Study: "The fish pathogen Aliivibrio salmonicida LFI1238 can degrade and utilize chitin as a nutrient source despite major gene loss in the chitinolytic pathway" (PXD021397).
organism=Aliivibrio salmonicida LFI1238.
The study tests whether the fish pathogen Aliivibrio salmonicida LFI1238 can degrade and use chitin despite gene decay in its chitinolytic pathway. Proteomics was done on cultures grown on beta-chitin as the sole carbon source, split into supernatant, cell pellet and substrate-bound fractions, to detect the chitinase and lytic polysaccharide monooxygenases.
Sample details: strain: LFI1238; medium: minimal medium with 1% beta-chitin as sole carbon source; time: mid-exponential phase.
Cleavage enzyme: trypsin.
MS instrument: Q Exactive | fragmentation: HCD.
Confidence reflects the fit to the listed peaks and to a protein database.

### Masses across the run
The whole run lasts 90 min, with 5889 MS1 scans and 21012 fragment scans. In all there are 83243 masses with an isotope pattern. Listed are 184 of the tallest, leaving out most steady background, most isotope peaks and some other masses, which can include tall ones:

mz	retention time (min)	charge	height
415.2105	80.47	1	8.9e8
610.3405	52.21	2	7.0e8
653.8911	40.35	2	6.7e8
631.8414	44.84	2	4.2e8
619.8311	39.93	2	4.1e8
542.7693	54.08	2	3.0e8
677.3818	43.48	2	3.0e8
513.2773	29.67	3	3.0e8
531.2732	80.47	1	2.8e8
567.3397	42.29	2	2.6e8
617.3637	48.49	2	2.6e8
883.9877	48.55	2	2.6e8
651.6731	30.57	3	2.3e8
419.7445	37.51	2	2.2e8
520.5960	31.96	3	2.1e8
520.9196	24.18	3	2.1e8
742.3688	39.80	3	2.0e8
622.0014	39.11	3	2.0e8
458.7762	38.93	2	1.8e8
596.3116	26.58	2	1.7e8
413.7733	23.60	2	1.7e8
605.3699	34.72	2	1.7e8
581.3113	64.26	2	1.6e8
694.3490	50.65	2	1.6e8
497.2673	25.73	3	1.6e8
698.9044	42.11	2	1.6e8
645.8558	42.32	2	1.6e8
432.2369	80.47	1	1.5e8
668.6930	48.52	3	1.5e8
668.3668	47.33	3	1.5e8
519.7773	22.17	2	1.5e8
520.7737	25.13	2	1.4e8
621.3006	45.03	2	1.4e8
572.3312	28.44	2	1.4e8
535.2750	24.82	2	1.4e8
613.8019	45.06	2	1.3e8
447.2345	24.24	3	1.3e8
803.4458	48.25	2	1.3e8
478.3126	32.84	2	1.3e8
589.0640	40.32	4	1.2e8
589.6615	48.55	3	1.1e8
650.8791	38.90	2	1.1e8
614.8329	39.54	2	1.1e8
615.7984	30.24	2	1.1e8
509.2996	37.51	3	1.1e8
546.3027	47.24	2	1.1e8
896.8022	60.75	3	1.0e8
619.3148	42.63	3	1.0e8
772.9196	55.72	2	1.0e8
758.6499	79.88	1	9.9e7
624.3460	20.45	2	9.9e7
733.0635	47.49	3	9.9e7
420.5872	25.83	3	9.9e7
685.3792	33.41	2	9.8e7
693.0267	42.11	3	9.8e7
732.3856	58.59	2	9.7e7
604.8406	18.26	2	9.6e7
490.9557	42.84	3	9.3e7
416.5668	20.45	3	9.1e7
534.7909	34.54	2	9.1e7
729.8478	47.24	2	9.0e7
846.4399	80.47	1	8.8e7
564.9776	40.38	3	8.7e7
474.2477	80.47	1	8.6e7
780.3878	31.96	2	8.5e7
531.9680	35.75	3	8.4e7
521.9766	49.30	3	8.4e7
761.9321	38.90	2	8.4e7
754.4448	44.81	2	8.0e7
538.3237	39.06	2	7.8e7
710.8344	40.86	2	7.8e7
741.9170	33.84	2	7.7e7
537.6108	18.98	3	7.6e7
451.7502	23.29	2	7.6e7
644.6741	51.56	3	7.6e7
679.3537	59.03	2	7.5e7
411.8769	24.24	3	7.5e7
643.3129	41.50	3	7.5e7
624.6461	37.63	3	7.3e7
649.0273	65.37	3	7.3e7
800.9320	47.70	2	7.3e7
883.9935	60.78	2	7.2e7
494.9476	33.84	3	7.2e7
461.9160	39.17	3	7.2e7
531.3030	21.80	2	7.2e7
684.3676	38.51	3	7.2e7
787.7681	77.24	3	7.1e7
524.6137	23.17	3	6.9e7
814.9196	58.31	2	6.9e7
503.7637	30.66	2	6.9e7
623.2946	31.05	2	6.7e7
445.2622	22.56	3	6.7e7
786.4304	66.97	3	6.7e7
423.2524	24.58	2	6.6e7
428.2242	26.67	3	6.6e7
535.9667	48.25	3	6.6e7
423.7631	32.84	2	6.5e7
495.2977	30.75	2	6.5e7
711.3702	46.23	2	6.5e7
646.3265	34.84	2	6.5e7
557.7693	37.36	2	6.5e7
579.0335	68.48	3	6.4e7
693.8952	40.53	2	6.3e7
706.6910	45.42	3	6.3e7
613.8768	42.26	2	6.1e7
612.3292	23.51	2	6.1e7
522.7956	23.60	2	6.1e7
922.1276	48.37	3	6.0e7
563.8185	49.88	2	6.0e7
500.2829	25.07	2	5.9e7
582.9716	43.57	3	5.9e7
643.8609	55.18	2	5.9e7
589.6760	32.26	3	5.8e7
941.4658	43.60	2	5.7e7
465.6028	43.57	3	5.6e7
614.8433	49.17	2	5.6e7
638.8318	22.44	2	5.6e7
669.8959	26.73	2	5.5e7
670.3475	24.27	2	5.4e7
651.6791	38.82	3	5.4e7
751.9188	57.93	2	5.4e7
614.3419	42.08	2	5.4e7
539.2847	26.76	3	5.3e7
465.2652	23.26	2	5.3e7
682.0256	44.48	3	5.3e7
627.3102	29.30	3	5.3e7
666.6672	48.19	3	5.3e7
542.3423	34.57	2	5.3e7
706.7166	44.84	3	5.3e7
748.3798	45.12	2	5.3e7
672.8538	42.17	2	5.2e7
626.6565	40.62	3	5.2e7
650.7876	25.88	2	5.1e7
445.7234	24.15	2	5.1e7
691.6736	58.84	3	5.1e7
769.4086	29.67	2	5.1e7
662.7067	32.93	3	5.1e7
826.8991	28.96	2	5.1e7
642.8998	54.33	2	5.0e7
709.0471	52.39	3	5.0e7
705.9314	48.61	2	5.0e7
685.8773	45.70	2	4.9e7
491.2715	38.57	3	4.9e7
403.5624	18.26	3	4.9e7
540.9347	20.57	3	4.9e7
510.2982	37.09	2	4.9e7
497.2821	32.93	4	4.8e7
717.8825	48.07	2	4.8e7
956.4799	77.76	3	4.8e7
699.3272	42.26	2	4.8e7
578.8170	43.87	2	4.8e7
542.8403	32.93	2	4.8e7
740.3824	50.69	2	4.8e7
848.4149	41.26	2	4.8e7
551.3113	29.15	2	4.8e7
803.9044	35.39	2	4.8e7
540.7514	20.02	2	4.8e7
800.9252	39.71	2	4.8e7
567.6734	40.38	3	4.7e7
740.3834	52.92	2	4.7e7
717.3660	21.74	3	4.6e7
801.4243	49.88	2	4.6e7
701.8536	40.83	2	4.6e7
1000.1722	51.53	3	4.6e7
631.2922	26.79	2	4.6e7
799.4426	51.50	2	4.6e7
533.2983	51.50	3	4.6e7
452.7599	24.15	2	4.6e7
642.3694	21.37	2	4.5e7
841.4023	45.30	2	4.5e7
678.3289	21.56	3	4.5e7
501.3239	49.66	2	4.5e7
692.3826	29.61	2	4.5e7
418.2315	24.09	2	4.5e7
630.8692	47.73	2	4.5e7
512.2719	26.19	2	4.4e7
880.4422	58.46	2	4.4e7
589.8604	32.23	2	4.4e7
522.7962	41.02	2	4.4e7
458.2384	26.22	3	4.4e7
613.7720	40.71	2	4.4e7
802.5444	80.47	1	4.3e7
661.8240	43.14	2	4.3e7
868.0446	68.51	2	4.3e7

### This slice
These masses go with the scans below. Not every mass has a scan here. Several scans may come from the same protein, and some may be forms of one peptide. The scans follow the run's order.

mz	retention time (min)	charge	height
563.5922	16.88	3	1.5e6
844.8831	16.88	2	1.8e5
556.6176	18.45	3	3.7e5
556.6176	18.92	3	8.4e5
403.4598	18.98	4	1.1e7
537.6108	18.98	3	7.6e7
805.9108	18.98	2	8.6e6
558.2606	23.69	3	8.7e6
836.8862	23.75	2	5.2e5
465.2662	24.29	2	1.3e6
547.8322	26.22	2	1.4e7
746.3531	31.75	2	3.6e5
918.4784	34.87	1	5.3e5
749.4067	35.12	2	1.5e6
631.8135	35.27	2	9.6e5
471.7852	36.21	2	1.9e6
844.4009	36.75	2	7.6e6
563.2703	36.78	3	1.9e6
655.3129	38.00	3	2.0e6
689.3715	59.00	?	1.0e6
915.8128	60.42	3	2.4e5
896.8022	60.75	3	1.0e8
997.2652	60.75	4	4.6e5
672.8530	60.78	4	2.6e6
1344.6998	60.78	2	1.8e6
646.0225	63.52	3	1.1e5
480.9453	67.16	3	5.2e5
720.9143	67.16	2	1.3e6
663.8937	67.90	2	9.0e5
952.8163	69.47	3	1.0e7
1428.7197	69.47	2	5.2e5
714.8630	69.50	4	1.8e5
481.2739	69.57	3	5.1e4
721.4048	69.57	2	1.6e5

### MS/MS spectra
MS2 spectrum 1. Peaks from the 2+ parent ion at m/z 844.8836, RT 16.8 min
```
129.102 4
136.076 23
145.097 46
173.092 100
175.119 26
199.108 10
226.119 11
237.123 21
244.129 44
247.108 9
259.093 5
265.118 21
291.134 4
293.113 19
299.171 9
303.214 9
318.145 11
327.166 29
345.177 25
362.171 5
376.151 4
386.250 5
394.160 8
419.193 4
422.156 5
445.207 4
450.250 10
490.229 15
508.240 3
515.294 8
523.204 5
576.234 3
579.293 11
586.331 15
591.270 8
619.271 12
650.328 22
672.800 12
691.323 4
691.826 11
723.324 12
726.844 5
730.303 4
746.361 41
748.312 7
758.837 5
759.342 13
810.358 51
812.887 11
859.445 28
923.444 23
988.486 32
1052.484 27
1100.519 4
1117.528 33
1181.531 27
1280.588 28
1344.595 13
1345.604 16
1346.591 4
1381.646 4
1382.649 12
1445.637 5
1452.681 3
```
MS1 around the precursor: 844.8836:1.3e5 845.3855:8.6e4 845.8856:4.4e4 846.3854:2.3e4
Sequence: TAATYEEIC[+57.0215]AEM[+15.9949]KR
Estimated confidence: 0.99
Labelled peaks:
136.08	Imm-Y
145.10	a2
173.09	b2
175.12	y1
226.12	b3-H2O
237.12	int TY-CO
244.13	b3
247.11	int TY-H2O
259.09	int EE
265.12	int TY
293.11	int YE
303.21	y2
327.17	b4-H2O
345.18	b4
376.15	int TYE-H2O
386.25	y3-CH4SO
394.16	int TYE
422.16	int YEE
450.25	y3
490.23	b5-H2O
508.24	b5
515.29	y4-CH4SO
523.20	int TYEE
579.29	y4
586.33	y5-CH4SO
591.27	y9 2+
619.27	b6-H2O
650.33	y5
672.80	y10 2+
691.32	y11-CH4SO 2+
723.32	y11 2+
726.84	y12-CH4SO 2+
746.36	y6-CH4SO
748.31	b7-H2O
758.84	y12 2+
810.36	y6
812.89	p-CH4SO 2+
859.45	y7-CH4SO
923.44	y7
988.49	y8-CH4SO
1052.48	y8
1117.53	y9-CH4SO
1181.53	y9
1280.59	y10-CH4SO
1344.60	y10
1345.60	y10 M+1
1381.65	y11-CH4SO
1445.64	y11
1452.68	y12-CH4SO

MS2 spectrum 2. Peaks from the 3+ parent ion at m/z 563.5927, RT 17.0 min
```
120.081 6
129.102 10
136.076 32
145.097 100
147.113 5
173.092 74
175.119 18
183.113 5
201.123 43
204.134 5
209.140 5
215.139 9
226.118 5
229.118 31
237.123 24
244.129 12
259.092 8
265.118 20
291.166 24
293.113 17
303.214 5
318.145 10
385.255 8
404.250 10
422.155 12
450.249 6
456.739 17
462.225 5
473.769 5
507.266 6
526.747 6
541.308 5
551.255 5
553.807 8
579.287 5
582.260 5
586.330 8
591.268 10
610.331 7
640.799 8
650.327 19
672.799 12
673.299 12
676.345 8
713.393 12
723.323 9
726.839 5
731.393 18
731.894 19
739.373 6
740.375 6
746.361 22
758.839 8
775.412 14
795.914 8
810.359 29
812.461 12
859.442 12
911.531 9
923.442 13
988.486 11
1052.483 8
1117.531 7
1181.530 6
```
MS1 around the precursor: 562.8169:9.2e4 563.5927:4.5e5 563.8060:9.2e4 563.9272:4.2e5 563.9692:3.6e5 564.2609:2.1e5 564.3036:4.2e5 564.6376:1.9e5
The same neutral mass as scan 1, at another charge and at about the same time. The peaks in common include that scan's y6, y7, y8, y9, y9 2+, y10 2+, y11 2+ and y12 2+.
Sequence: TAATYEEIC[+57.0215]AEM[+15.9949]KR
Estimated confidence: 0.99
Labelled peaks:
136.08	Imm-Y
145.10	a2
173.09	b2
175.12	y1
226.12	b3-H2O
237.12	int TY-CO
244.13	b3
259.09	int EE
265.12	int TY
293.11	int YE
303.21	y2
422.16	int YEE
450.25	y3
462.23	y7 2+
526.75	y8 2+
579.29	y4
582.26	y9-H2O 2+
586.33	y5-CH4SO
591.27	y9 2+
640.80	y10-CH4SO 2+
650.33	y5
672.80	y10 2+
673.30	y10 2+ M+1
723.32	y11 2+
726.84	y12-CH4SO 2+
746.36	y6-CH4SO
758.84	y12 2+
810.36	y6
859.44	y7-CH4SO
923.44	y7
988.49	y8-CH4SO
1052.48	y8
1117.53	y9-CH4SO
1181.53	y9
Probable co-eluting peptide: VELENGHVVTAHISGK/3 at m/z 563.97, with y1 147.11, y2 204.13, b2 229.12, y3 291.17, y4 404.25, y5 541.31, y7 713.39, y8 812.46, y9 911.53

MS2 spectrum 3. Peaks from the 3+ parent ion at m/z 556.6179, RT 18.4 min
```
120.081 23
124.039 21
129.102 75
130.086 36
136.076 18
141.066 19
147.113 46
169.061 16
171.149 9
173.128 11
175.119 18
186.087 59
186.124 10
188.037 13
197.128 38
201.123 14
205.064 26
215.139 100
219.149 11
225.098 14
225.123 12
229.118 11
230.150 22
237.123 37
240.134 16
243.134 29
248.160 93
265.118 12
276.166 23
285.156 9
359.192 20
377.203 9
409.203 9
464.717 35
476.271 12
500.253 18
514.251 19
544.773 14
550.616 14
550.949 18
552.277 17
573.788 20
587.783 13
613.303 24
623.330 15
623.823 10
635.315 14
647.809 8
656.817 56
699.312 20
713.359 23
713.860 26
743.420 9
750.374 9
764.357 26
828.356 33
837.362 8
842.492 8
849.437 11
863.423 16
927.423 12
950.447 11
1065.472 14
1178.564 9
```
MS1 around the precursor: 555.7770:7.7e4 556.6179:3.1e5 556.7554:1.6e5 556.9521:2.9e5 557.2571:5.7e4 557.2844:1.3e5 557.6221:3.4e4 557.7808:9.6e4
Sequence: ELISHGH[+57.0215]DVFVETK
Estimated confidence: 0.60
Next best: ELISHGHD[+57.0215]VFVETK 0.10
Same sequence; the site is what is uncertain.
Labelled peaks, assuming the first:
120.08	Imm-F
129.10	y1-H2O
130.09	y1-NH3
147.11	y1
173.13	int IS-CO
201.12	int IS
215.14	a2
225.10	int SH
225.12	b2-H2O
229.12	int VE
230.15	y2-H2O
243.13	b2
248.16	y2
359.19	y3-H2O
377.20	y3
464.72	b8-H2O 2+
476.27	y4
514.25	b9-H2O 2+
544.77	y9 2+
550.62	p-H2O 3+
550.95	p-H2O 3+ M+1
587.78	b10-H2O 2+
613.30	y10 2+
647.81	y11-H2O 2+
656.82	y11 2+
713.36	y12 2+
713.86	y12 2+ M+1

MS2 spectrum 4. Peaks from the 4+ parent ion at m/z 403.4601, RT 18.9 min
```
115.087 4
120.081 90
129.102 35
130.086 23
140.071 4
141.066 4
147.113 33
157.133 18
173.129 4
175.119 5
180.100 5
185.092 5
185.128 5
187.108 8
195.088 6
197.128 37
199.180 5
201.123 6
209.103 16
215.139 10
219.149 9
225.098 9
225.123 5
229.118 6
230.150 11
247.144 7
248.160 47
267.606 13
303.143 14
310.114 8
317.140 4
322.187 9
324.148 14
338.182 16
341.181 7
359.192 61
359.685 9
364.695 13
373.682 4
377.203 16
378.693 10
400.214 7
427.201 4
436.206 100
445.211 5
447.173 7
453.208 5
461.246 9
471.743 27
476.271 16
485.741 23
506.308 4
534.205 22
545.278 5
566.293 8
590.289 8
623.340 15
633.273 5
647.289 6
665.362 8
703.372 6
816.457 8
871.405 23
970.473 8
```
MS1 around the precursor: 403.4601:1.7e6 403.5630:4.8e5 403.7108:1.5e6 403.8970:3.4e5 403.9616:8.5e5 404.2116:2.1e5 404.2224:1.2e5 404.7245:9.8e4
Sequence: ELISHGHDVFVETK
Estimated confidence: 0.90
Labelled peaks:
120.08	Imm-F
129.10	y1-H2O
130.09	y1-NH3
147.11	y1
173.13	int IS-CO
180.10	y3-H2O 2+
195.09	int HG
201.12	int IS
215.14	a2
219.15	int VF-CO
225.10	int SH
225.12	b2-H2O
229.12	int VE
230.15	y2-H2O
247.14	int VF
248.16	y2
310.11	int GHD
338.18	int ISH
359.19	y3-H2O
377.20	y3
378.69	b7-H2O 2+
436.21	b8-H2O 2+
445.21	b8 2+
447.17	int HGHD
476.27	y4
485.74	b9-H2O 2+
623.34	y5
871.41	b8-H2O
970.47	b9-H2O
Probable co-eluting peptide: AIAHLIETANR/3 at m/z 403.56, with y1 175.12, b2 185.13, y4 461.25, b5 506.31, y5 590.29, y6 703.37, y7 816.46

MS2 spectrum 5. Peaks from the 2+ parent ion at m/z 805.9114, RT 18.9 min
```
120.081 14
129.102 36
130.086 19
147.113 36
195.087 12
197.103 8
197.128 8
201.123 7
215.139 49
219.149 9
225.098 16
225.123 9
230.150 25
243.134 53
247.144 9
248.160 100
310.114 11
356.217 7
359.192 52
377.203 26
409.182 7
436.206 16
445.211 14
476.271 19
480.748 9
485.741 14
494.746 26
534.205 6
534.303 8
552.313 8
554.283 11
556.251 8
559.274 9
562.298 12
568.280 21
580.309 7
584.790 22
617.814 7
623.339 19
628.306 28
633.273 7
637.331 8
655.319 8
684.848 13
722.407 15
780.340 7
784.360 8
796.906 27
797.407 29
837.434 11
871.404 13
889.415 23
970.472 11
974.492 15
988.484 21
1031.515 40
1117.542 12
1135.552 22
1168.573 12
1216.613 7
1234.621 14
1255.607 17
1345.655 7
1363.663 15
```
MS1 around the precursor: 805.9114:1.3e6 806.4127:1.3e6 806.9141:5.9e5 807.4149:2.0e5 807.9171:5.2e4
The same neutral mass as scan 4, at another charge and at about the same time. Shared peaks include that scan's b8 2+, y1, y2, y3, y4 and y5.
Sequence: ELISHGHDVFVETK
Estimated confidence: 0.99
Labelled peaks:
120.08	Imm-F
129.10	y1-H2O
130.09	y1-NH3
147.11	y1
195.09	int HG
197.10	int SH-CO
201.12	int IS
215.14	a2
219.15	int VF-CO
225.10	int SH
225.12	b2-H2O
230.15	y2-H2O
243.13	b2
247.14	int VF
248.16	y2
310.11	int GHD
356.22	b3
359.19	y3-H2O
377.20	y3
409.18	int GHDV
436.21	b8-H2O 2+
445.21	b8 2+
476.27	y4
485.74	b9-H2O 2+
494.75	b9 2+
552.31	a5
559.27	b10-H2O 2+
562.30	b5-H2O
568.28	b10 2+
580.31	b5
584.79	y10 2+
617.81	b11 2+
623.34	y5
628.31	y11 2+
637.33	b6
684.85	y12 2+
722.41	y6
796.91	p-H2O 2+
797.41	p-H2O 2+ M+1
837.43	y7
871.40	b8-H2O
889.42	b8
970.47	b9-H2O
974.49	y8
988.48	b9
1031.52	y9
1117.54	b10-H2O
1135.55	b10
1168.57	y10
1216.61	b11-H2O
1234.62	b11
1255.61	y11
1345.66	b12-H2O
1363.66	b12

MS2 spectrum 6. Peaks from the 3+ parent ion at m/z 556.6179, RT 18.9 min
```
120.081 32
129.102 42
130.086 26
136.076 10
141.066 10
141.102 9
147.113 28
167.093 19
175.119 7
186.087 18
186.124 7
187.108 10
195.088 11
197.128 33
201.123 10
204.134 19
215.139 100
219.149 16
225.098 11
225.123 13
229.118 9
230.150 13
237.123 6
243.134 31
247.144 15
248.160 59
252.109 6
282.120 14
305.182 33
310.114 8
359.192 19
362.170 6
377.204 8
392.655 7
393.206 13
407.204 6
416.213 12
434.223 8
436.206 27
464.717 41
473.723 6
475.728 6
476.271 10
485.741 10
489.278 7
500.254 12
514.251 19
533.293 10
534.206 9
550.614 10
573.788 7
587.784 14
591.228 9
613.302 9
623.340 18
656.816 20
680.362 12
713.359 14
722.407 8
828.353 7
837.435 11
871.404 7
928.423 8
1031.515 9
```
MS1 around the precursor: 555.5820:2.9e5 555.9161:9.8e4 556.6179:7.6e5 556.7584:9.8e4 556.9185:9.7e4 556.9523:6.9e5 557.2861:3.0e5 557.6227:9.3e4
Sequence: ELISH[+57.0215]GHDVFVETK
Estimated confidence: 0.50
Next best: ELISHGH[+57.0215]DVFVETK 0.25
Same sequence; the site is what is uncertain.
Labelled peaks, assuming the first:
120.08	Imm-F
129.10	y1-H2O
130.09	y1-NH3
147.11	y1
167.09	int GH-CO
195.09	int GH
201.12	int IS
215.14	a2
219.15	int VF-CO
225.12	b2-H2O
229.12	int VE
230.15	y2-H2O
243.13	b2
247.14	int VF
248.16	y2
252.11	int H[+57.0215]G
282.12	int SH[+57.0215]
310.11	int GHD
359.19	y3-H2O
362.17	int DVF
377.20	y3
407.20	b7-H2O 2+
416.21	b7 2+
464.72	b8-H2O 2+
473.72	b8 2+
476.27	y4
514.25	b9-H2O 2+
550.61	p-H2O 3+
587.78	b10-H2O 2+
613.30	y10 2+
623.34	y5
656.82	y11 2+
713.36	y12 2+
722.41	y6
837.44	y7
928.42	b8-H2O
1031.52	y9

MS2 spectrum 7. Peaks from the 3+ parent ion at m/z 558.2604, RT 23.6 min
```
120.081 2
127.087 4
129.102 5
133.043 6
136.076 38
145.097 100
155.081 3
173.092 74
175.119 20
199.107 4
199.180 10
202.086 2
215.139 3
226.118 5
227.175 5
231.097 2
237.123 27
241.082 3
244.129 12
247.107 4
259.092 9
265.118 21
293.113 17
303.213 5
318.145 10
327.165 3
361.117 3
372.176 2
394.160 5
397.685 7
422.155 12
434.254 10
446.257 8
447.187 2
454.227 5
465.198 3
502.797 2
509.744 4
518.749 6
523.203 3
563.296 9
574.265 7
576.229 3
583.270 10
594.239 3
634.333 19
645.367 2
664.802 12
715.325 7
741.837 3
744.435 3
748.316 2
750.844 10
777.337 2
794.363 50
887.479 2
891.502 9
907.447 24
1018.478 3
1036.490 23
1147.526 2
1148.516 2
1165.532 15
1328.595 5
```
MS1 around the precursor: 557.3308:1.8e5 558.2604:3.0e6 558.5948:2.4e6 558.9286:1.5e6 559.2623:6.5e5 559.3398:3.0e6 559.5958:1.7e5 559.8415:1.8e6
Against scan 1, the neutral mass is about 15.99 Da lighter. The peaks in common include scan 1's b2, b3, y1 and y2. Moved by the same mass: that scan's y3 to 434.25, y4 to 563.30, y5 to 634.33, y6 to 794.36, y7 to 907.45.
Sequence: TAATYEEIC[+57.0215]AEMKR
Estimated confidence: 0.99
Labelled peaks:
133.04	Imm-C(cam)
136.08	Imm-Y
145.10	a2
155.08	b2-H2O
173.09	b2
175.12	y1
226.12	b3-H2O
231.10	int EE-CO
237.12	int TY-CO
241.08	int EE-H2O
244.13	b3
247.11	int TY-H2O
259.09	int EE
265.12	int TY
293.11	int YE
303.21	y2
327.17	b4-H2O
361.12	int C[+57.0215]AE
372.18	int EEI
394.16	int TYE
397.69	y6 2+
422.16	int YEE
434.25	y3
454.23	y7 2+
465.20	int ATYE
509.74	y8-H2O 2+
518.75	y8 2+
523.20	int TYEE
563.30	y4
574.27	y9-H2O 2+
583.27	y9 2+
634.33	y5
664.80	y10 2+
715.33	y11 2+
741.84	y12-H2O 2+
748.32	b7-H2O
750.84	y12 2+
777.34	y6-NH3
794.36	y6
907.45	y7
1018.48	y8-H2O
1036.49	y8
1147.53	y9-H2O
1148.52	y9-NH3
1165.53	y9
1328.60	y10

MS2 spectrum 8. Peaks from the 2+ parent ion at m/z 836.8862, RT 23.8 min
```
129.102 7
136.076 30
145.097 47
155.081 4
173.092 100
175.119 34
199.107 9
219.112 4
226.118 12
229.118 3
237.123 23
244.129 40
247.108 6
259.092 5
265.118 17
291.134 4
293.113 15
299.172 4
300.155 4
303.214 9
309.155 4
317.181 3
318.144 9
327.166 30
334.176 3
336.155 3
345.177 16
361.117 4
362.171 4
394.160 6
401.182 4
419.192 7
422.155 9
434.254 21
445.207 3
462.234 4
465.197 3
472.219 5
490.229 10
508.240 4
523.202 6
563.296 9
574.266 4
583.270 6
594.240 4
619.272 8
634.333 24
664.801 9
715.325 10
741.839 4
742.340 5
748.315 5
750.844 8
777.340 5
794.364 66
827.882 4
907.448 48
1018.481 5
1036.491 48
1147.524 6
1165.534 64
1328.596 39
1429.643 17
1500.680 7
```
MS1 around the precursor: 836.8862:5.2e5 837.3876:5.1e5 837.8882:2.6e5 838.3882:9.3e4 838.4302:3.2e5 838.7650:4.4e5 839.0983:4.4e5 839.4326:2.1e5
Same neutral mass as scan 7, at another charge and at about the same time. Shared peaks include scan 7's y7, y8, y9, y9 2+, y10, y10 2+, y11 2+ and y12 2+.
Sequence: TAATYEEIC[+57.0215]AEMKR
Estimated confidence: 0.99
Labelled peaks:
136.08	Imm-Y
145.10	a2
155.08	b2-H2O
173.09	b2
175.12	y1
226.12	b3-H2O
237.12	int TY-CO
244.13	b3
247.11	int TY-H2O
259.09	int EE
265.12	int TY
293.11	int YE
303.21	y2
317.18	a4
318.14	int ATY-H2O
327.17	b4-H2O
336.16	int ATY
345.18	b4
361.12	int C[+57.0215]AE
394.16	int TYE
422.16	int YEE
434.25	y3
465.20	int ATYE
490.23	b5-H2O
508.24	b5
523.20	int TYEE
563.30	y4
574.27	y9-H2O 2+
583.27	y9 2+
619.27	b6-H2O
634.33	y5
664.80	y10 2+
715.33	y11 2+
741.84	y12-H2O 2+
742.34	y12-H2O 2+ M+1
748.32	b7-H2O
750.84	y12 2+
777.34	y6-NH3
794.36	y6
827.88	p-H2O 2+
907.45	y7
1018.48	y8-H2O
1036.49	y8
1147.52	y9-H2O
1165.53	y9
1328.60	y10
1429.64	y11
1500.68	y12

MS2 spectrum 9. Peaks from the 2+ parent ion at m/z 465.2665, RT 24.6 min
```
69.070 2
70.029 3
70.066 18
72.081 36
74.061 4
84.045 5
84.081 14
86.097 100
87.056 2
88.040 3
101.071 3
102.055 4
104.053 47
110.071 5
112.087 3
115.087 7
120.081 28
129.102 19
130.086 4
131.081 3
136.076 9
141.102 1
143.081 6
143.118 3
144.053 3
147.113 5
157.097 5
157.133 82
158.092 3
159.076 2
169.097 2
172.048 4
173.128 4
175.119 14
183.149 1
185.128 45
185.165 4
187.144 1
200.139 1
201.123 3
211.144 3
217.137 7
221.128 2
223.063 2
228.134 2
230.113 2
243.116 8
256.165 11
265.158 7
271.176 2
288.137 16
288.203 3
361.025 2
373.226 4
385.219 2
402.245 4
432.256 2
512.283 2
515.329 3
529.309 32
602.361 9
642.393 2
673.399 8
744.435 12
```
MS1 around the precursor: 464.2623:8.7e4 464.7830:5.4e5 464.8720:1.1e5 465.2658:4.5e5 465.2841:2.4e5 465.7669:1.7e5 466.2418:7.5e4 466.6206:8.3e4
Sequence: VGMIPASVR
Estimated confidence: 0.99
Labelled peaks:
70.07	Imm-P
72.08	Imm-V
86.10	Imm-L/I
104.05	Imm-M
112.09	Imm-R-NH3
129.10	a2
131.08	int AS-CO
141.10	int PA-CO
157.10	b2
158.09	y1-NH3
159.08	int AS
169.10	int PA
175.12	y1
183.15	int IP-CO
211.14	int IP
265.16	y5 2+
288.14	b3
432.26	y4
512.28	y5-NH3
529.31	y5
642.39	y6
Probable co-eluting peptide: ALAASINLR/2 at m/z 464.78, with b2 185.13, b3 256.17, y2 288.20, y3 402.25, y4 515.33, y5 602.36, y6 673.40, y7 744.44

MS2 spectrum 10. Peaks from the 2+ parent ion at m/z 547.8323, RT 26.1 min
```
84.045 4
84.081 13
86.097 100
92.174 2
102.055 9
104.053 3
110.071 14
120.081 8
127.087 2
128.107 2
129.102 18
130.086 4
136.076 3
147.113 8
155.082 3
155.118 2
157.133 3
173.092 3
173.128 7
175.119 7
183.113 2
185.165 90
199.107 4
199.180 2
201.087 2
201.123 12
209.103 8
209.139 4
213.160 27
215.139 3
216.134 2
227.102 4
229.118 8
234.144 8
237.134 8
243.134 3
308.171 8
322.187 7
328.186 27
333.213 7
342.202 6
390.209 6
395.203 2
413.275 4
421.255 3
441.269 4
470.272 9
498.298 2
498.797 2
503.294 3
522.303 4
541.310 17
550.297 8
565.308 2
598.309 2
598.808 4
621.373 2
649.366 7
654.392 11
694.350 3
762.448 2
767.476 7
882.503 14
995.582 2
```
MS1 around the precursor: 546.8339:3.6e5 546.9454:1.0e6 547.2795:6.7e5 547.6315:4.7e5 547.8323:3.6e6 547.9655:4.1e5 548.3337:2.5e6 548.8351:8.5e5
Sequence: VLDLIAHVSK
Estimated confidence: 0.99
Labelled peaks:
84.08	Imm-K-NH3
86.10	Imm-L/I
110.07	Imm-H
129.10	y1-H2O
130.09	y1-NH3
147.11	y1
185.17	a2
201.12	int LD-CO
209.10	int AH
209.14	int HV-CO
213.16	b2
216.13	y2-H2O
229.12	int LD
234.14	y2
237.13	int HV
308.17	int AHV
322.19	int IAH
328.19	b3
333.21	y3
342.20	int LDL
395.20	int AHVS
413.28	a4
421.26	int IAHV
441.27	b4
470.27	y4
498.30	y9 2+
498.80	y9 2+ M+1
541.31	y5
654.39	y6
762.45	b7
767.48	y7
882.50	y8
995.58	y9

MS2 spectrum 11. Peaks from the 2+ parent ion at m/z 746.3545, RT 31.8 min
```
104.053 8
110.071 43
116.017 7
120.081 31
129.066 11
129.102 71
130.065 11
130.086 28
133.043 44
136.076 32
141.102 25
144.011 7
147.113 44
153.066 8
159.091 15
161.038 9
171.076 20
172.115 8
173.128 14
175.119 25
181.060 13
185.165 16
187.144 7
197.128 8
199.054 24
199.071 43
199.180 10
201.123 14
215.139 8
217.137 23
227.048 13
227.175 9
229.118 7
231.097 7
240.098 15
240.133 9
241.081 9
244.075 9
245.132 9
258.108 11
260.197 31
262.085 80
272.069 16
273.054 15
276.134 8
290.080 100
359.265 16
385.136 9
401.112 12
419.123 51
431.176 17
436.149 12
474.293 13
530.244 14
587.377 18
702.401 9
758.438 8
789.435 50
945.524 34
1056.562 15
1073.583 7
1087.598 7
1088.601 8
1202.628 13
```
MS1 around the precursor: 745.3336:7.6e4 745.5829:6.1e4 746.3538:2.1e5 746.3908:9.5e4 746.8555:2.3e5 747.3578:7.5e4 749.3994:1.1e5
Sequence: C[+57.0215]EEQGVSDLDVLK
Estimated confidence: 0.99
Labelled peaks:
129.10	y1-H2O
130.09	y1-NH3
133.04	a1
147.11	y1
201.12	int DL-CO
229.12	int DL
240.10	int EQ-H2O
258.11	int EQ
260.20	y2
262.09	a2
272.07	b2-H2O
290.08	b2
359.27	y3
401.11	b3-H2O
419.12	b3
431.18	int SDLD
474.29	y4
587.38	y5
702.40	y6
789.44	y7
945.52	y9
1056.56	y10-NH3
1073.58	y10
1202.63	y11

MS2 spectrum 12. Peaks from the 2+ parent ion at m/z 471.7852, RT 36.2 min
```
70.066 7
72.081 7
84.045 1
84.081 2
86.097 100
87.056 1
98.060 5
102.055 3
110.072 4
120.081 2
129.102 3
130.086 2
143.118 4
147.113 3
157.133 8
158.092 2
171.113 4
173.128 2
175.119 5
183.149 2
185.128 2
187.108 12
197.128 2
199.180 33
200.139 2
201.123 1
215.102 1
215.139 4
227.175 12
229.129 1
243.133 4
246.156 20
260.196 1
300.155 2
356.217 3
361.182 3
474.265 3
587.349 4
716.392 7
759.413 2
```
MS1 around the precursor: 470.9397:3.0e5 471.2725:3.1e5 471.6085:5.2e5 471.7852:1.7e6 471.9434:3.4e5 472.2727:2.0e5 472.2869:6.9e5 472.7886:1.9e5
Sequence: LLELIDAR
Estimated confidence: 0.99
Labelled peaks:
84.05	Imm-E-H2O
86.10	Imm-L/I
102.06	Imm-E
158.09	y1-NH3
175.12	y1
199.18	a2
215.14	int LE-CO
227.18	b2
229.13	y2-NH3
243.13	int LE
246.16	y2
300.16	int IDA
356.22	b3
361.18	y3
474.27	y4
587.35	y5
716.39	y6

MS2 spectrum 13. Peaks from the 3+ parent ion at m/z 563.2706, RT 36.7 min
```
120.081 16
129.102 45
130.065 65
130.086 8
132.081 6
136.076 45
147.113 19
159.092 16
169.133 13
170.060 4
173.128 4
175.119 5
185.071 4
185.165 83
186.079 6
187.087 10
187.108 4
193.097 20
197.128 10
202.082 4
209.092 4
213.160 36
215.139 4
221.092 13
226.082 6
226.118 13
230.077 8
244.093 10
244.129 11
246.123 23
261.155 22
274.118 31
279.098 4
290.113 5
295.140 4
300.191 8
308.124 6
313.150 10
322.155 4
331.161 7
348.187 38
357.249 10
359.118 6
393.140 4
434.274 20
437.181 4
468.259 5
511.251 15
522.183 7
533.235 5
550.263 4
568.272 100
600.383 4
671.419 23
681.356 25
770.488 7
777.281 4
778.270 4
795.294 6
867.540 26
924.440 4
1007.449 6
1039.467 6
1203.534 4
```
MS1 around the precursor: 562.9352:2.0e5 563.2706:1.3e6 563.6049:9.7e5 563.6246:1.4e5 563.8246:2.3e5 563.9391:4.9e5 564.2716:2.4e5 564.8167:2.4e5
Sequence: LVSWYDNEIGYSNK
Estimated confidence: 0.99
Labelled peaks:
129.10	y1-H2O
130.09	y1-NH3
136.08	Imm-Y
147.11	y1
159.09	Imm-W
185.17	a2
187.11	int VS
193.10	int GY-CO
202.08	int SN
213.16	b2
221.09	int GY
226.08	int NE-H2O
230.08	int DN
244.09	int NE
244.13	y2-NH3
246.12	int SW-CO
261.16	y2
274.12	int SW
279.10	int YD
290.11	int GYS-H2O
300.19	b3
308.12	int GYS
331.16	y3-NH3
348.19	y3
359.12	int DNE
393.14	int YDN
437.18	int SWY
468.26	b4-H2O
511.25	y4
522.18	int YDNE
550.26	y5-H2O
568.27	y5
681.36	y6
924.44	y8
1007.45	b8
1039.47	y9
Probable co-eluting peptide: AGMPVAQLLAR/2 at m/z 563.82, with y1 175.12, y5 600.38, y6 671.42, y7 770.49, y8 867.54

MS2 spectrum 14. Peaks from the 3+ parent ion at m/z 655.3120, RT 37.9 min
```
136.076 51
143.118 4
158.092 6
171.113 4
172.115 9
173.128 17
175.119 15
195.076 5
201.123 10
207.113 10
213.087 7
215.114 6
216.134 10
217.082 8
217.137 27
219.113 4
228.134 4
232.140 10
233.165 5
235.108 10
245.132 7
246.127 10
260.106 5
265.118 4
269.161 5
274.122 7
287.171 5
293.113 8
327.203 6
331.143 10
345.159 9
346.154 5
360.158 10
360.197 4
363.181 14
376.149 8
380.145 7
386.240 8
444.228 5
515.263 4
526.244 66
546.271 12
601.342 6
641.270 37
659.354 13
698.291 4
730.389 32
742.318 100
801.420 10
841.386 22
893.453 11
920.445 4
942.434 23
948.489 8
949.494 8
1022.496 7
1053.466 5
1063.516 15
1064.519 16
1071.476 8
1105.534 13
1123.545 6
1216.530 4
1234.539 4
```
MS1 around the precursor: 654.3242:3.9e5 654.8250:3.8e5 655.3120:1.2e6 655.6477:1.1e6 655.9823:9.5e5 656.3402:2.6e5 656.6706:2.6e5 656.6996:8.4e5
Sequence: SKAVC[+57.0215]IAYETVTDYMGR
Estimated confidence: 0.99
Labelled peaks:
136.08	Imm-Y
143.12	int AV-CO
158.09	y1-NH3
171.11	int AV
173.13	int TV-CO
175.12	y1
201.12	int TV
207.11	int AY-CO
215.11	y2-NH3
216.13	b2
217.08	int TD
232.14	y2
235.11	int AY
246.13	int C[+57.0215]I-CO
260.11	int VC[+57.0215]
265.12	int YE-CO
269.16	b3-H2O
274.12	int C[+57.0215]I
287.17	b3
293.11	int YE
331.14	int AVC[+57.0215]
345.16	int C[+57.0215]IA
346.15	y3-NH3
363.18	y3
380.15	int TDY
386.24	b4
444.23	int AVC[+57.0215]I
526.24	y4
546.27	b5
641.27	y5
659.35	b6
730.39	b7
742.32	y6
841.39	y7
893.45	b8
942.43	y8
1022.50	b9
1053.47	y9-H2O
1071.48	y9
1105.53	b10-H2O
1123.55	b10
1216.53	y10-H2O
1234.54	y10

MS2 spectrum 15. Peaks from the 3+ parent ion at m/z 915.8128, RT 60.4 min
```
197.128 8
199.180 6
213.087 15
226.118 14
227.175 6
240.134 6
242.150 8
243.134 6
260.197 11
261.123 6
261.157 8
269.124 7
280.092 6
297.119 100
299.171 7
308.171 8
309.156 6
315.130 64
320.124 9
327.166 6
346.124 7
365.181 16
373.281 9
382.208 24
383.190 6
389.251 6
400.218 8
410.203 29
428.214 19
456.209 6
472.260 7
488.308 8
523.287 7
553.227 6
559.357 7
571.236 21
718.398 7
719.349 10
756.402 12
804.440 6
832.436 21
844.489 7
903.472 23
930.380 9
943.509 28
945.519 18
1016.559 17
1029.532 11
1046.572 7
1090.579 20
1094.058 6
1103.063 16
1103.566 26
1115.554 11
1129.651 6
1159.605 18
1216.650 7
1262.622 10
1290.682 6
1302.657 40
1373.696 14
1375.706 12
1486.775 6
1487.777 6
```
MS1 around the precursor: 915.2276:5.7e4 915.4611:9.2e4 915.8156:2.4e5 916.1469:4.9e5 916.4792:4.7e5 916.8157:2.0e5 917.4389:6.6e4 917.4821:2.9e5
Sequence: EGQILFTYLH[+57.0215]LAPDFPQTEDLIK
Estimated confidence: 0.70
Labelled peaks:
199.18	int IL-CO
213.09	int PD
226.12	int PQ
227.18	int IL
242.15	int QI
260.20	y2
297.12	b3-H2O
299.17	int GQI
308.17	int LH[+57.0215]
309.16	int PQT-H2O
315.13	b3
327.17	int PQT
346.12	int TED
373.28	y3
400.22	a4
410.20	b4-H2O
428.21	b4
456.21	int PQTE
472.26	y8 2+
488.31	y4
523.29	b5-H2O
571.24	int PQTED
718.40	y6
943.51	y8
1029.53	y17 2+
1090.58	y9
1094.06	y18-H2O 2+
1103.06	y18 2+
1103.57	y18 2+ M+1
1159.61	y19 2+
1302.66	y11
1373.70	y12
1486.78	y13
1487.78	y13 M+1

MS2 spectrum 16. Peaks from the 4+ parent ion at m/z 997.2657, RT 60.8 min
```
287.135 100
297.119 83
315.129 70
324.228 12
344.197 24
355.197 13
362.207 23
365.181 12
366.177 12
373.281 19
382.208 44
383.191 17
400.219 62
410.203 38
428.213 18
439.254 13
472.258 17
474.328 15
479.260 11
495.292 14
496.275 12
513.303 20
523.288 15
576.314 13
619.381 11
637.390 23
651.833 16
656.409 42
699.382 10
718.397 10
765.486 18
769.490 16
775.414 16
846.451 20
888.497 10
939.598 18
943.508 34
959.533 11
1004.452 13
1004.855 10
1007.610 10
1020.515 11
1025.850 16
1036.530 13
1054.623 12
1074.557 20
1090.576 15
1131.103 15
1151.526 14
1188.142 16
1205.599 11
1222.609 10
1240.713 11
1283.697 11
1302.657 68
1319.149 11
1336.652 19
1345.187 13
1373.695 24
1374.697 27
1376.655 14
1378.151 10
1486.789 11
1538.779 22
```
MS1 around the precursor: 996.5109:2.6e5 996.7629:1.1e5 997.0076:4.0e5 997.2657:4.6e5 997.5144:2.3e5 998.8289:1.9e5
Sequence: EPQAVERAM[+15.9949]LREGQ[+0.9840]ILFTYLHLAPDFPQTEDLIK
Estimated confidence: 0.35
Next best: EPQAVERAM[+15.9949]LREGQILFTYLHLAPDFPQTEDLIK via the M+1 peak 0.30; EPQ[+0.9840]AVERAM[+15.9949]LREGQILFTYLHLAPDFPQTEDLIK 0.25
The extra dalton could be deamidation or an isotope peak.
Labelled peaks, assuming the first:
344.20	int LFT-H2O
362.21	int LFT
373.28	y3
428.21	int QAVE
472.26	y8 2+
651.83	y11 2+
718.40	y6
846.45	y7
943.51	y8
1074.56	y18 2+
1090.58	y9
1131.10	y19 2+
1205.60	y10
1302.66	y11
1345.19	y23 2+
1373.70	y12
1374.70	y12 M+1
1486.79	y13

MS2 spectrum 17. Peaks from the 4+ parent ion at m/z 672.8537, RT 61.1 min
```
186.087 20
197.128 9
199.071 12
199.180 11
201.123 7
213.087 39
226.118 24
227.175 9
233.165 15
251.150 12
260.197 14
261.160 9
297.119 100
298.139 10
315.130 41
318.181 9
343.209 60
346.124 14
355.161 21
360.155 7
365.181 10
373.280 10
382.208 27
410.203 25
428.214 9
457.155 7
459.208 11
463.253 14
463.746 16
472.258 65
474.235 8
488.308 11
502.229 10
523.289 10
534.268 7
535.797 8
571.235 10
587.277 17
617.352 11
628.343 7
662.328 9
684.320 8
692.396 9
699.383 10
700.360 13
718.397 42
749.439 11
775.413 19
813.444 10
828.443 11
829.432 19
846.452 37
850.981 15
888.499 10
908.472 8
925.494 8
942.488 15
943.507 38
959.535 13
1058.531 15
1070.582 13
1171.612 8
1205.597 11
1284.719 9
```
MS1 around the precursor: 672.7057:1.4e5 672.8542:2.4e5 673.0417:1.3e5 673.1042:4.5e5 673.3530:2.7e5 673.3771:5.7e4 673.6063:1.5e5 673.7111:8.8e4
Sequence: EGQILFTYLHLAPDFPQTEDLIK
Estimated confidence: 0.90
Labelled peaks:
186.09	int GQ
199.18	int IL-CO
213.09	int PD
226.12	int PQ
227.18	int IL
233.17	int LF-CO
251.15	int LH
260.20	y2
261.16	int LF
297.12	b3-H2O
315.13	b3
346.12	int TED
360.16	int PDF
373.28	y3
410.20	b4-H2O
428.21	b4
459.21	int TEDL
463.25	y8-H2O 2+
463.75	y8-NH3 2+
472.26	y8 2+
474.24	int FPQT
488.31	y4
523.29	b5-H2O
571.24	int PQTED
617.35	y5
684.32	int PQTEDL
718.40	y6
828.44	y7-H2O
829.43	y7-NH3
846.45	y7
925.49	y8-H2O
943.51	y8
1205.60	y10

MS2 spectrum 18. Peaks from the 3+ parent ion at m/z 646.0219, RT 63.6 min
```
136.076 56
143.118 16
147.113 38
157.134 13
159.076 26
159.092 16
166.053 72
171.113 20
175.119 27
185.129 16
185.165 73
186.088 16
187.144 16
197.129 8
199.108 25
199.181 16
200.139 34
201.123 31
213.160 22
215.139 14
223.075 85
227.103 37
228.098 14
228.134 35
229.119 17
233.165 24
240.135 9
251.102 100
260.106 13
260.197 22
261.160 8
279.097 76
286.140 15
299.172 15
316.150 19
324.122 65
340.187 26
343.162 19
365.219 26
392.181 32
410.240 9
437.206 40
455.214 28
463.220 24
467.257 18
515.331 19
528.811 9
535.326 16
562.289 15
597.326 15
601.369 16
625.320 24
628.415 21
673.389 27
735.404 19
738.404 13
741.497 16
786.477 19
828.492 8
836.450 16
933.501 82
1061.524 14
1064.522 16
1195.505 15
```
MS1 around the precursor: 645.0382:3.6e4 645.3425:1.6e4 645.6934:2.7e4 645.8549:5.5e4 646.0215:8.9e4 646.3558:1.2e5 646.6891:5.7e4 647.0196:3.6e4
Sequence: DYIAVGASILPTAEGIFAK
Estimated confidence: 0.99
Labelled peaks:
136.08	Imm-Y
147.11	y1
200.14	y2-H2O
201.12	y2-NH3
228.13	int AVG
251.10	a2
279.10	b2
299.17	int AVGA
365.22	y3
392.18	b3
463.22	b4
467.26	y9 2+
535.33	y5
562.29	b5
735.40	y7
836.45	y8
933.50	y9

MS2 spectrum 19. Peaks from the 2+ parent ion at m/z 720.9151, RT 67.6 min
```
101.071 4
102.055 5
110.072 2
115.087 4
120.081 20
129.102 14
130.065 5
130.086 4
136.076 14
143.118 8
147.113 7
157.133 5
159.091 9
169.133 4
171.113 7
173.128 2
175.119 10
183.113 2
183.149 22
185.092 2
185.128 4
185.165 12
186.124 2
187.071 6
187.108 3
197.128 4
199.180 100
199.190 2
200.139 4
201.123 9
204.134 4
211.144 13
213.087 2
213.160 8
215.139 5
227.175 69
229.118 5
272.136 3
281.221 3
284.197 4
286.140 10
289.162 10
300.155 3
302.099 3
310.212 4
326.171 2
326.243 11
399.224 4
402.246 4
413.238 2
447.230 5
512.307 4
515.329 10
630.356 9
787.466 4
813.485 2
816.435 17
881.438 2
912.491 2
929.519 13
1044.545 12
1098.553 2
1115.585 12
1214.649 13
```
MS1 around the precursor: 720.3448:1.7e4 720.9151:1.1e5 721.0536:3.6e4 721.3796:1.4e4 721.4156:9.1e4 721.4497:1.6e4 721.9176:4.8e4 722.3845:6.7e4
Sequence: IIVADLWDLLRN
Estimated confidence: 0.99
Labelled peaks:
143.12	int VA-CO
159.09	Imm-W
171.11	int VA
185.17	int IV-CO
187.07	int AD
199.18	a2
201.12	int DL-CO
213.16	int IV
227.18	b2
229.12	int DL
272.14	y2-NH3
284.20	int IVA
286.14	int VAD
289.16	y2
300.16	int ADL
326.24	b3
399.22	int IVAD
402.25	y3
512.31	b5
515.33	y4
630.36	y5
816.44	y6
912.49	y7-NH3
929.52	y7
1044.55	y8
1098.55	y9-NH3
1115.59	y9
1214.65	y10

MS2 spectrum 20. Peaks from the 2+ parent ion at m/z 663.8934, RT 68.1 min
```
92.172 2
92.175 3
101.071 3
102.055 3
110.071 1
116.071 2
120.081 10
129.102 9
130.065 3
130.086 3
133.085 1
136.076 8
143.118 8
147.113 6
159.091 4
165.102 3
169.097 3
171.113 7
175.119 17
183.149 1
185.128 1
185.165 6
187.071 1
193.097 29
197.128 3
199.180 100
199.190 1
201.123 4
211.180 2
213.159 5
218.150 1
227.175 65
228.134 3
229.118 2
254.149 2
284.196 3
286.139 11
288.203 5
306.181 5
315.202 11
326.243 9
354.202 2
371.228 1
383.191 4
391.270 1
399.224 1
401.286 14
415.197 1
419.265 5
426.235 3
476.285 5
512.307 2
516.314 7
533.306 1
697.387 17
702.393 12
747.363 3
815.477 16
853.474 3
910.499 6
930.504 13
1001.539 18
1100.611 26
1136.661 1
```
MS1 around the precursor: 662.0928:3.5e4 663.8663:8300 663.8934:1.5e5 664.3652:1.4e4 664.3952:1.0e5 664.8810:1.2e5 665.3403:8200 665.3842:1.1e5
Against scan 19, this peptide measures about 114.04 Da lighter. Shared peaks include that scan's b2, b3 and b5. Shifted by that mass: that scan's y2 to 175.12 (y1 here), y3 to 288.20 (y2 here), y4 to 401.29 (y3 here), y5 to 516.31 (y4 here), y6 to 702.39 (y5 here).
Sequence: IIVADLWDLLR
Estimated confidence: 0.99
Labelled peaks:
143.12	int VA-CO
159.09	Imm-W
171.11	int VA
175.12	y1
185.17	int IV-CO
187.07	int AD
199.18	a2
201.12	int DL-CO
213.16	int IV
227.18	b2
229.12	int DL
284.20	int IVA
286.14	int VAD
288.20	y2
326.24	b3
399.22	int IVAD
401.29	y3
415.20	int DLW
512.31	b5
516.31	y4
702.39	y5
815.48	y6
930.50	y7
1001.54	y8
1100.61	y9

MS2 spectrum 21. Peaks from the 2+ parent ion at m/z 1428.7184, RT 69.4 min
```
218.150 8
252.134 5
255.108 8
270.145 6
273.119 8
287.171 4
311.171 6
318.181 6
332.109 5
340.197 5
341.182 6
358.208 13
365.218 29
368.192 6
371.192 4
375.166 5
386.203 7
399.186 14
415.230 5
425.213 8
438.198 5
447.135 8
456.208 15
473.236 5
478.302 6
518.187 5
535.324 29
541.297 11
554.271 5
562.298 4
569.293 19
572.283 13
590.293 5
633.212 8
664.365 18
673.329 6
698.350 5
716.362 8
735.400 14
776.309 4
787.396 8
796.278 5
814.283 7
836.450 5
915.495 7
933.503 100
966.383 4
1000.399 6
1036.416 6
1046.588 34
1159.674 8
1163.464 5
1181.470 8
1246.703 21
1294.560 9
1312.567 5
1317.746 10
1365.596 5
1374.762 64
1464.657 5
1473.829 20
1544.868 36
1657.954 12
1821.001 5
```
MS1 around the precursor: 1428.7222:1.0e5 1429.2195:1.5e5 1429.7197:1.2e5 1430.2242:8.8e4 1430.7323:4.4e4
Relative to scan 18, this peptide measures about 920.38 Da heavier. Shared peaks include that scan's y3, y5, y7, y8 and y9. Moved by the same mass: that scan's b3 to 1312.57 (b13 here).
Sequence: AGSGIGFTDDDYIAVGASILPTAEGIFAK
Estimated confidence: 0.99
Labelled peaks:
218.15	y2
252.13	int PTA-H2O
255.11	b4-H2O
270.15	int PTA
273.12	b4
318.18	int IGF
332.11	int TDD
358.21	a5
365.22	y3
368.19	b5-H2O
371.19	int AEGI
386.20	b5
399.19	int PTAE
425.21	b6-H2O
447.14	int TDDD
456.21	int PTAEG
478.30	y4
535.32	y5
562.30	a7
569.29	int PTAEGI
572.28	b7-H2O
590.29	b7
664.37	y6
673.33	b8-H2O
735.40	y7
836.45	y8
915.50	y9-H2O
933.50	y9
1036.42	b11
1046.59	y10
1159.67	y11
1181.47	b12-H2O
1246.70	y12
1294.56	b13-H2O
1312.57	b13
1317.75	y13
1365.60	b14-H2O
1374.76	y14
1464.66	b15-H2O
1473.83	y15
1544.87	y16
1657.95	y17
1821.00	y18

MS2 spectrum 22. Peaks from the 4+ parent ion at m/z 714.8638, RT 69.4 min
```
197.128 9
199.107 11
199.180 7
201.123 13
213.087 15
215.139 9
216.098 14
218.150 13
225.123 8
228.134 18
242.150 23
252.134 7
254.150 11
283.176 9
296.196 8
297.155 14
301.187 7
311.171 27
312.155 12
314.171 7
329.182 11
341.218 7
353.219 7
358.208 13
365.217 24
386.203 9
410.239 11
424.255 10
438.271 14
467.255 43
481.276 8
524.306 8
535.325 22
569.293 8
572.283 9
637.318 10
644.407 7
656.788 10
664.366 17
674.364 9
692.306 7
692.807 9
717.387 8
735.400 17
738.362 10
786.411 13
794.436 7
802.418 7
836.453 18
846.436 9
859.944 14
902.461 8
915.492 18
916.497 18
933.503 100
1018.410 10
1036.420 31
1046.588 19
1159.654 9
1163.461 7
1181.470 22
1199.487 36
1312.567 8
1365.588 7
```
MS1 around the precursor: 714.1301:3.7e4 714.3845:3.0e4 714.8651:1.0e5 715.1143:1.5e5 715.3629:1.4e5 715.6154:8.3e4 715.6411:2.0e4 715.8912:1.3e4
The same neutral mass as scan 21, at another charge and at about the same time. Recurring here: scan 21's y2, y3, y5, y6, y7, y8, y9 and y10.
Sequence: AGSGIGFTDDDYIAVGASILPTAEGIFAK
Estimated confidence: 0.98
Labelled peaks:
199.11	int PT
201.12	y2-NH3
216.10	b3
218.15	y2
228.13	int GIG
329.18	int GASI
341.22	int IAVG
358.21	a5
365.22	y3
386.20	b5
467.26	y9 2+
535.33	y5
569.29	int PTAEGI
572.28	b7-H2O
664.37	y6
717.39	y7-H2O
735.40	y7
836.45	y8
915.49	y9-H2O
916.50	y9-H2O M+1
933.50	y9
1018.41	b11-H2O
1036.42	b11
1046.59	y10
1181.47	b12-H2O
1199.49	b12
1312.57	b13
1365.59	b14-H2O

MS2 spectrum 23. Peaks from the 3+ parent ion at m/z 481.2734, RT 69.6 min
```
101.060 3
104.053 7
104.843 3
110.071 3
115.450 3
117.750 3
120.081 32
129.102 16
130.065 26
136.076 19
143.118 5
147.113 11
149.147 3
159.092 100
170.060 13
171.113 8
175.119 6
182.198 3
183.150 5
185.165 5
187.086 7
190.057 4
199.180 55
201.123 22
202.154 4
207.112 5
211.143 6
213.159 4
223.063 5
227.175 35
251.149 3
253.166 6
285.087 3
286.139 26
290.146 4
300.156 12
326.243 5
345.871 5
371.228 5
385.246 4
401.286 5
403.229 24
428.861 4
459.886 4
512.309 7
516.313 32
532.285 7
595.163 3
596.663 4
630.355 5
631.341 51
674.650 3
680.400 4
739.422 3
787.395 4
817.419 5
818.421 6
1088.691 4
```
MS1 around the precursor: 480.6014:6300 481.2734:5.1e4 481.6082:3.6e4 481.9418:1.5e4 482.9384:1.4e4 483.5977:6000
Relative to scan 19, this peptide measures about 0.98 Da heavier. Recurring here: scan 19's b2, b3 and b5. Shifted by that mass: that scan's y2 to 290.15, y3 to 403.23, y4 to 516.31, y5 to 631.34, y6 to 817.42.
Sequence: IIVADLWDLLRN[+0.9840]
Estimated confidence: 0.99
Labelled peaks:
143.12	int VA-CO
159.09	Imm-W
171.11	int VA
185.17	int IV-CO
199.18	a2
213.16	int IV
227.18	b2
286.14	int VAD
290.15	y2
300.16	int ADL
326.24	b3
403.23	y3
512.31	b5
516.31	y4
631.34	y5
817.42	y6

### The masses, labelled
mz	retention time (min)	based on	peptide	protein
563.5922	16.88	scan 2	TAATYEEIC[+57.0215]AEM[+15.9949]KR	gap
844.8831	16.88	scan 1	TAATYEEIC[+57.0215]AEM[+15.9949]KR	gap
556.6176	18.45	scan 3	ELISHGH[+57.0215]DVFVETK (uncertain)	aladh, if the peptide is right
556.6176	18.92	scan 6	ELISH[+57.0215]GHDVFVETK (only a guess)	aladh, if the peptide is right
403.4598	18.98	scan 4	ELISHGHDVFVETK	aladh
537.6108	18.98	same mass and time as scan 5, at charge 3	ELISHGHDVFVETK	aladh
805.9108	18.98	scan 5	ELISHGHDVFVETK	aladh
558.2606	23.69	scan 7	TAATYEEIC[+57.0215]AEMKR	gap
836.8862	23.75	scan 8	TAATYEEIC[+57.0215]AEMKR	gap
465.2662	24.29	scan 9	VGMIPASVR	aladh
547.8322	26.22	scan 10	VLDLIAHVSK	gap
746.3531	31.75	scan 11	C[+57.0215]EEQGVSDLDVLK	YfcL protein (B6EII7)
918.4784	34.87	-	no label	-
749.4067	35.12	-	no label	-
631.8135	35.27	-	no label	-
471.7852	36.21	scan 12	LLELIDAR	YfcL protein (B6EII7)
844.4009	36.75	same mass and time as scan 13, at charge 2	LVSWYDNEIGYSNK	gap
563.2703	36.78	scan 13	LVSWYDNEIGYSNK	gap
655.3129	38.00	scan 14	SKAVC[+57.0215]IAYETVTDYMGR	aladh
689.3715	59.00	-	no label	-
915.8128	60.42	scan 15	EGQILFTYLH[+57.0215]LAPDFPQTEDLIK (uncertain)	aladh, if the peptide is right
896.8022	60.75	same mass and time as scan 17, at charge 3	EGQILFTYLHLAPDFPQTEDLIK	aladh
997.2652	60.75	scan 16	EPQAVERAM[+15.9949]LREGQ[+0.9840]ILFTYLHLAPDFPQTEDLIK (uncertain)	aladh
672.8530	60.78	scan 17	EGQILFTYLHLAPDFPQTEDLIK	aladh
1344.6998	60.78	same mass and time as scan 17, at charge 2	EGQILFTYLHLAPDFPQTEDLIK	aladh
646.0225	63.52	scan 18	DYIAVGASILPTAEGIFAK	aladh
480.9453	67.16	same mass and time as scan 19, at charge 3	IIVADLWDLLRN	YfcL protein (B6EII7)
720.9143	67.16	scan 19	IIVADLWDLLRN	YfcL protein (B6EII7)
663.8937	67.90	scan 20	IIVADLWDLLR	YfcL protein (B6EII7)
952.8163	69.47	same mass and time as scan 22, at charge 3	AGSGIGFTDDDYIAVGASILPTAEGIFAK	aladh
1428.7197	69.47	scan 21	AGSGIGFTDDDYIAVGASILPTAEGIFAK	aladh
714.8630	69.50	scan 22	AGSGIGFTDDDYIAVGASILPTAEGIFAK	aladh
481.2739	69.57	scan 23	IIVADLWDLLRN[+0.9840]	YfcL protein (B6EII7)
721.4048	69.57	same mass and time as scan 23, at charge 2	IIVADLWDLLRN[+0.9840]	YfcL protein (B6EII7)

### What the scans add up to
- Scans 1, 2, 7, 8, 10 and 13: 3 peptides of Glyceraldehyde-3-phosphate dehydrogenase (gap, B6ENP0). These scans cover residues 248-261 and 307-330 of its 330 residues.
- Scans 4, 5, 9, 14, 16, 17, 18, 21 and 22: 7 peptides of Alanine dehydrogenase (aladh, B6ENN0). These scans cover residues 16-67 and 76-126 of its 372 residues. Scans 3, 6 and 15 may belong here too.
- Scans 11, 12, 19, 20 and 23: 4 peptides of YfcL protein (VSAL_I2172, B6EII7). These scans cover residues 9-16, 42-54 and 74-85 of its 85 residues.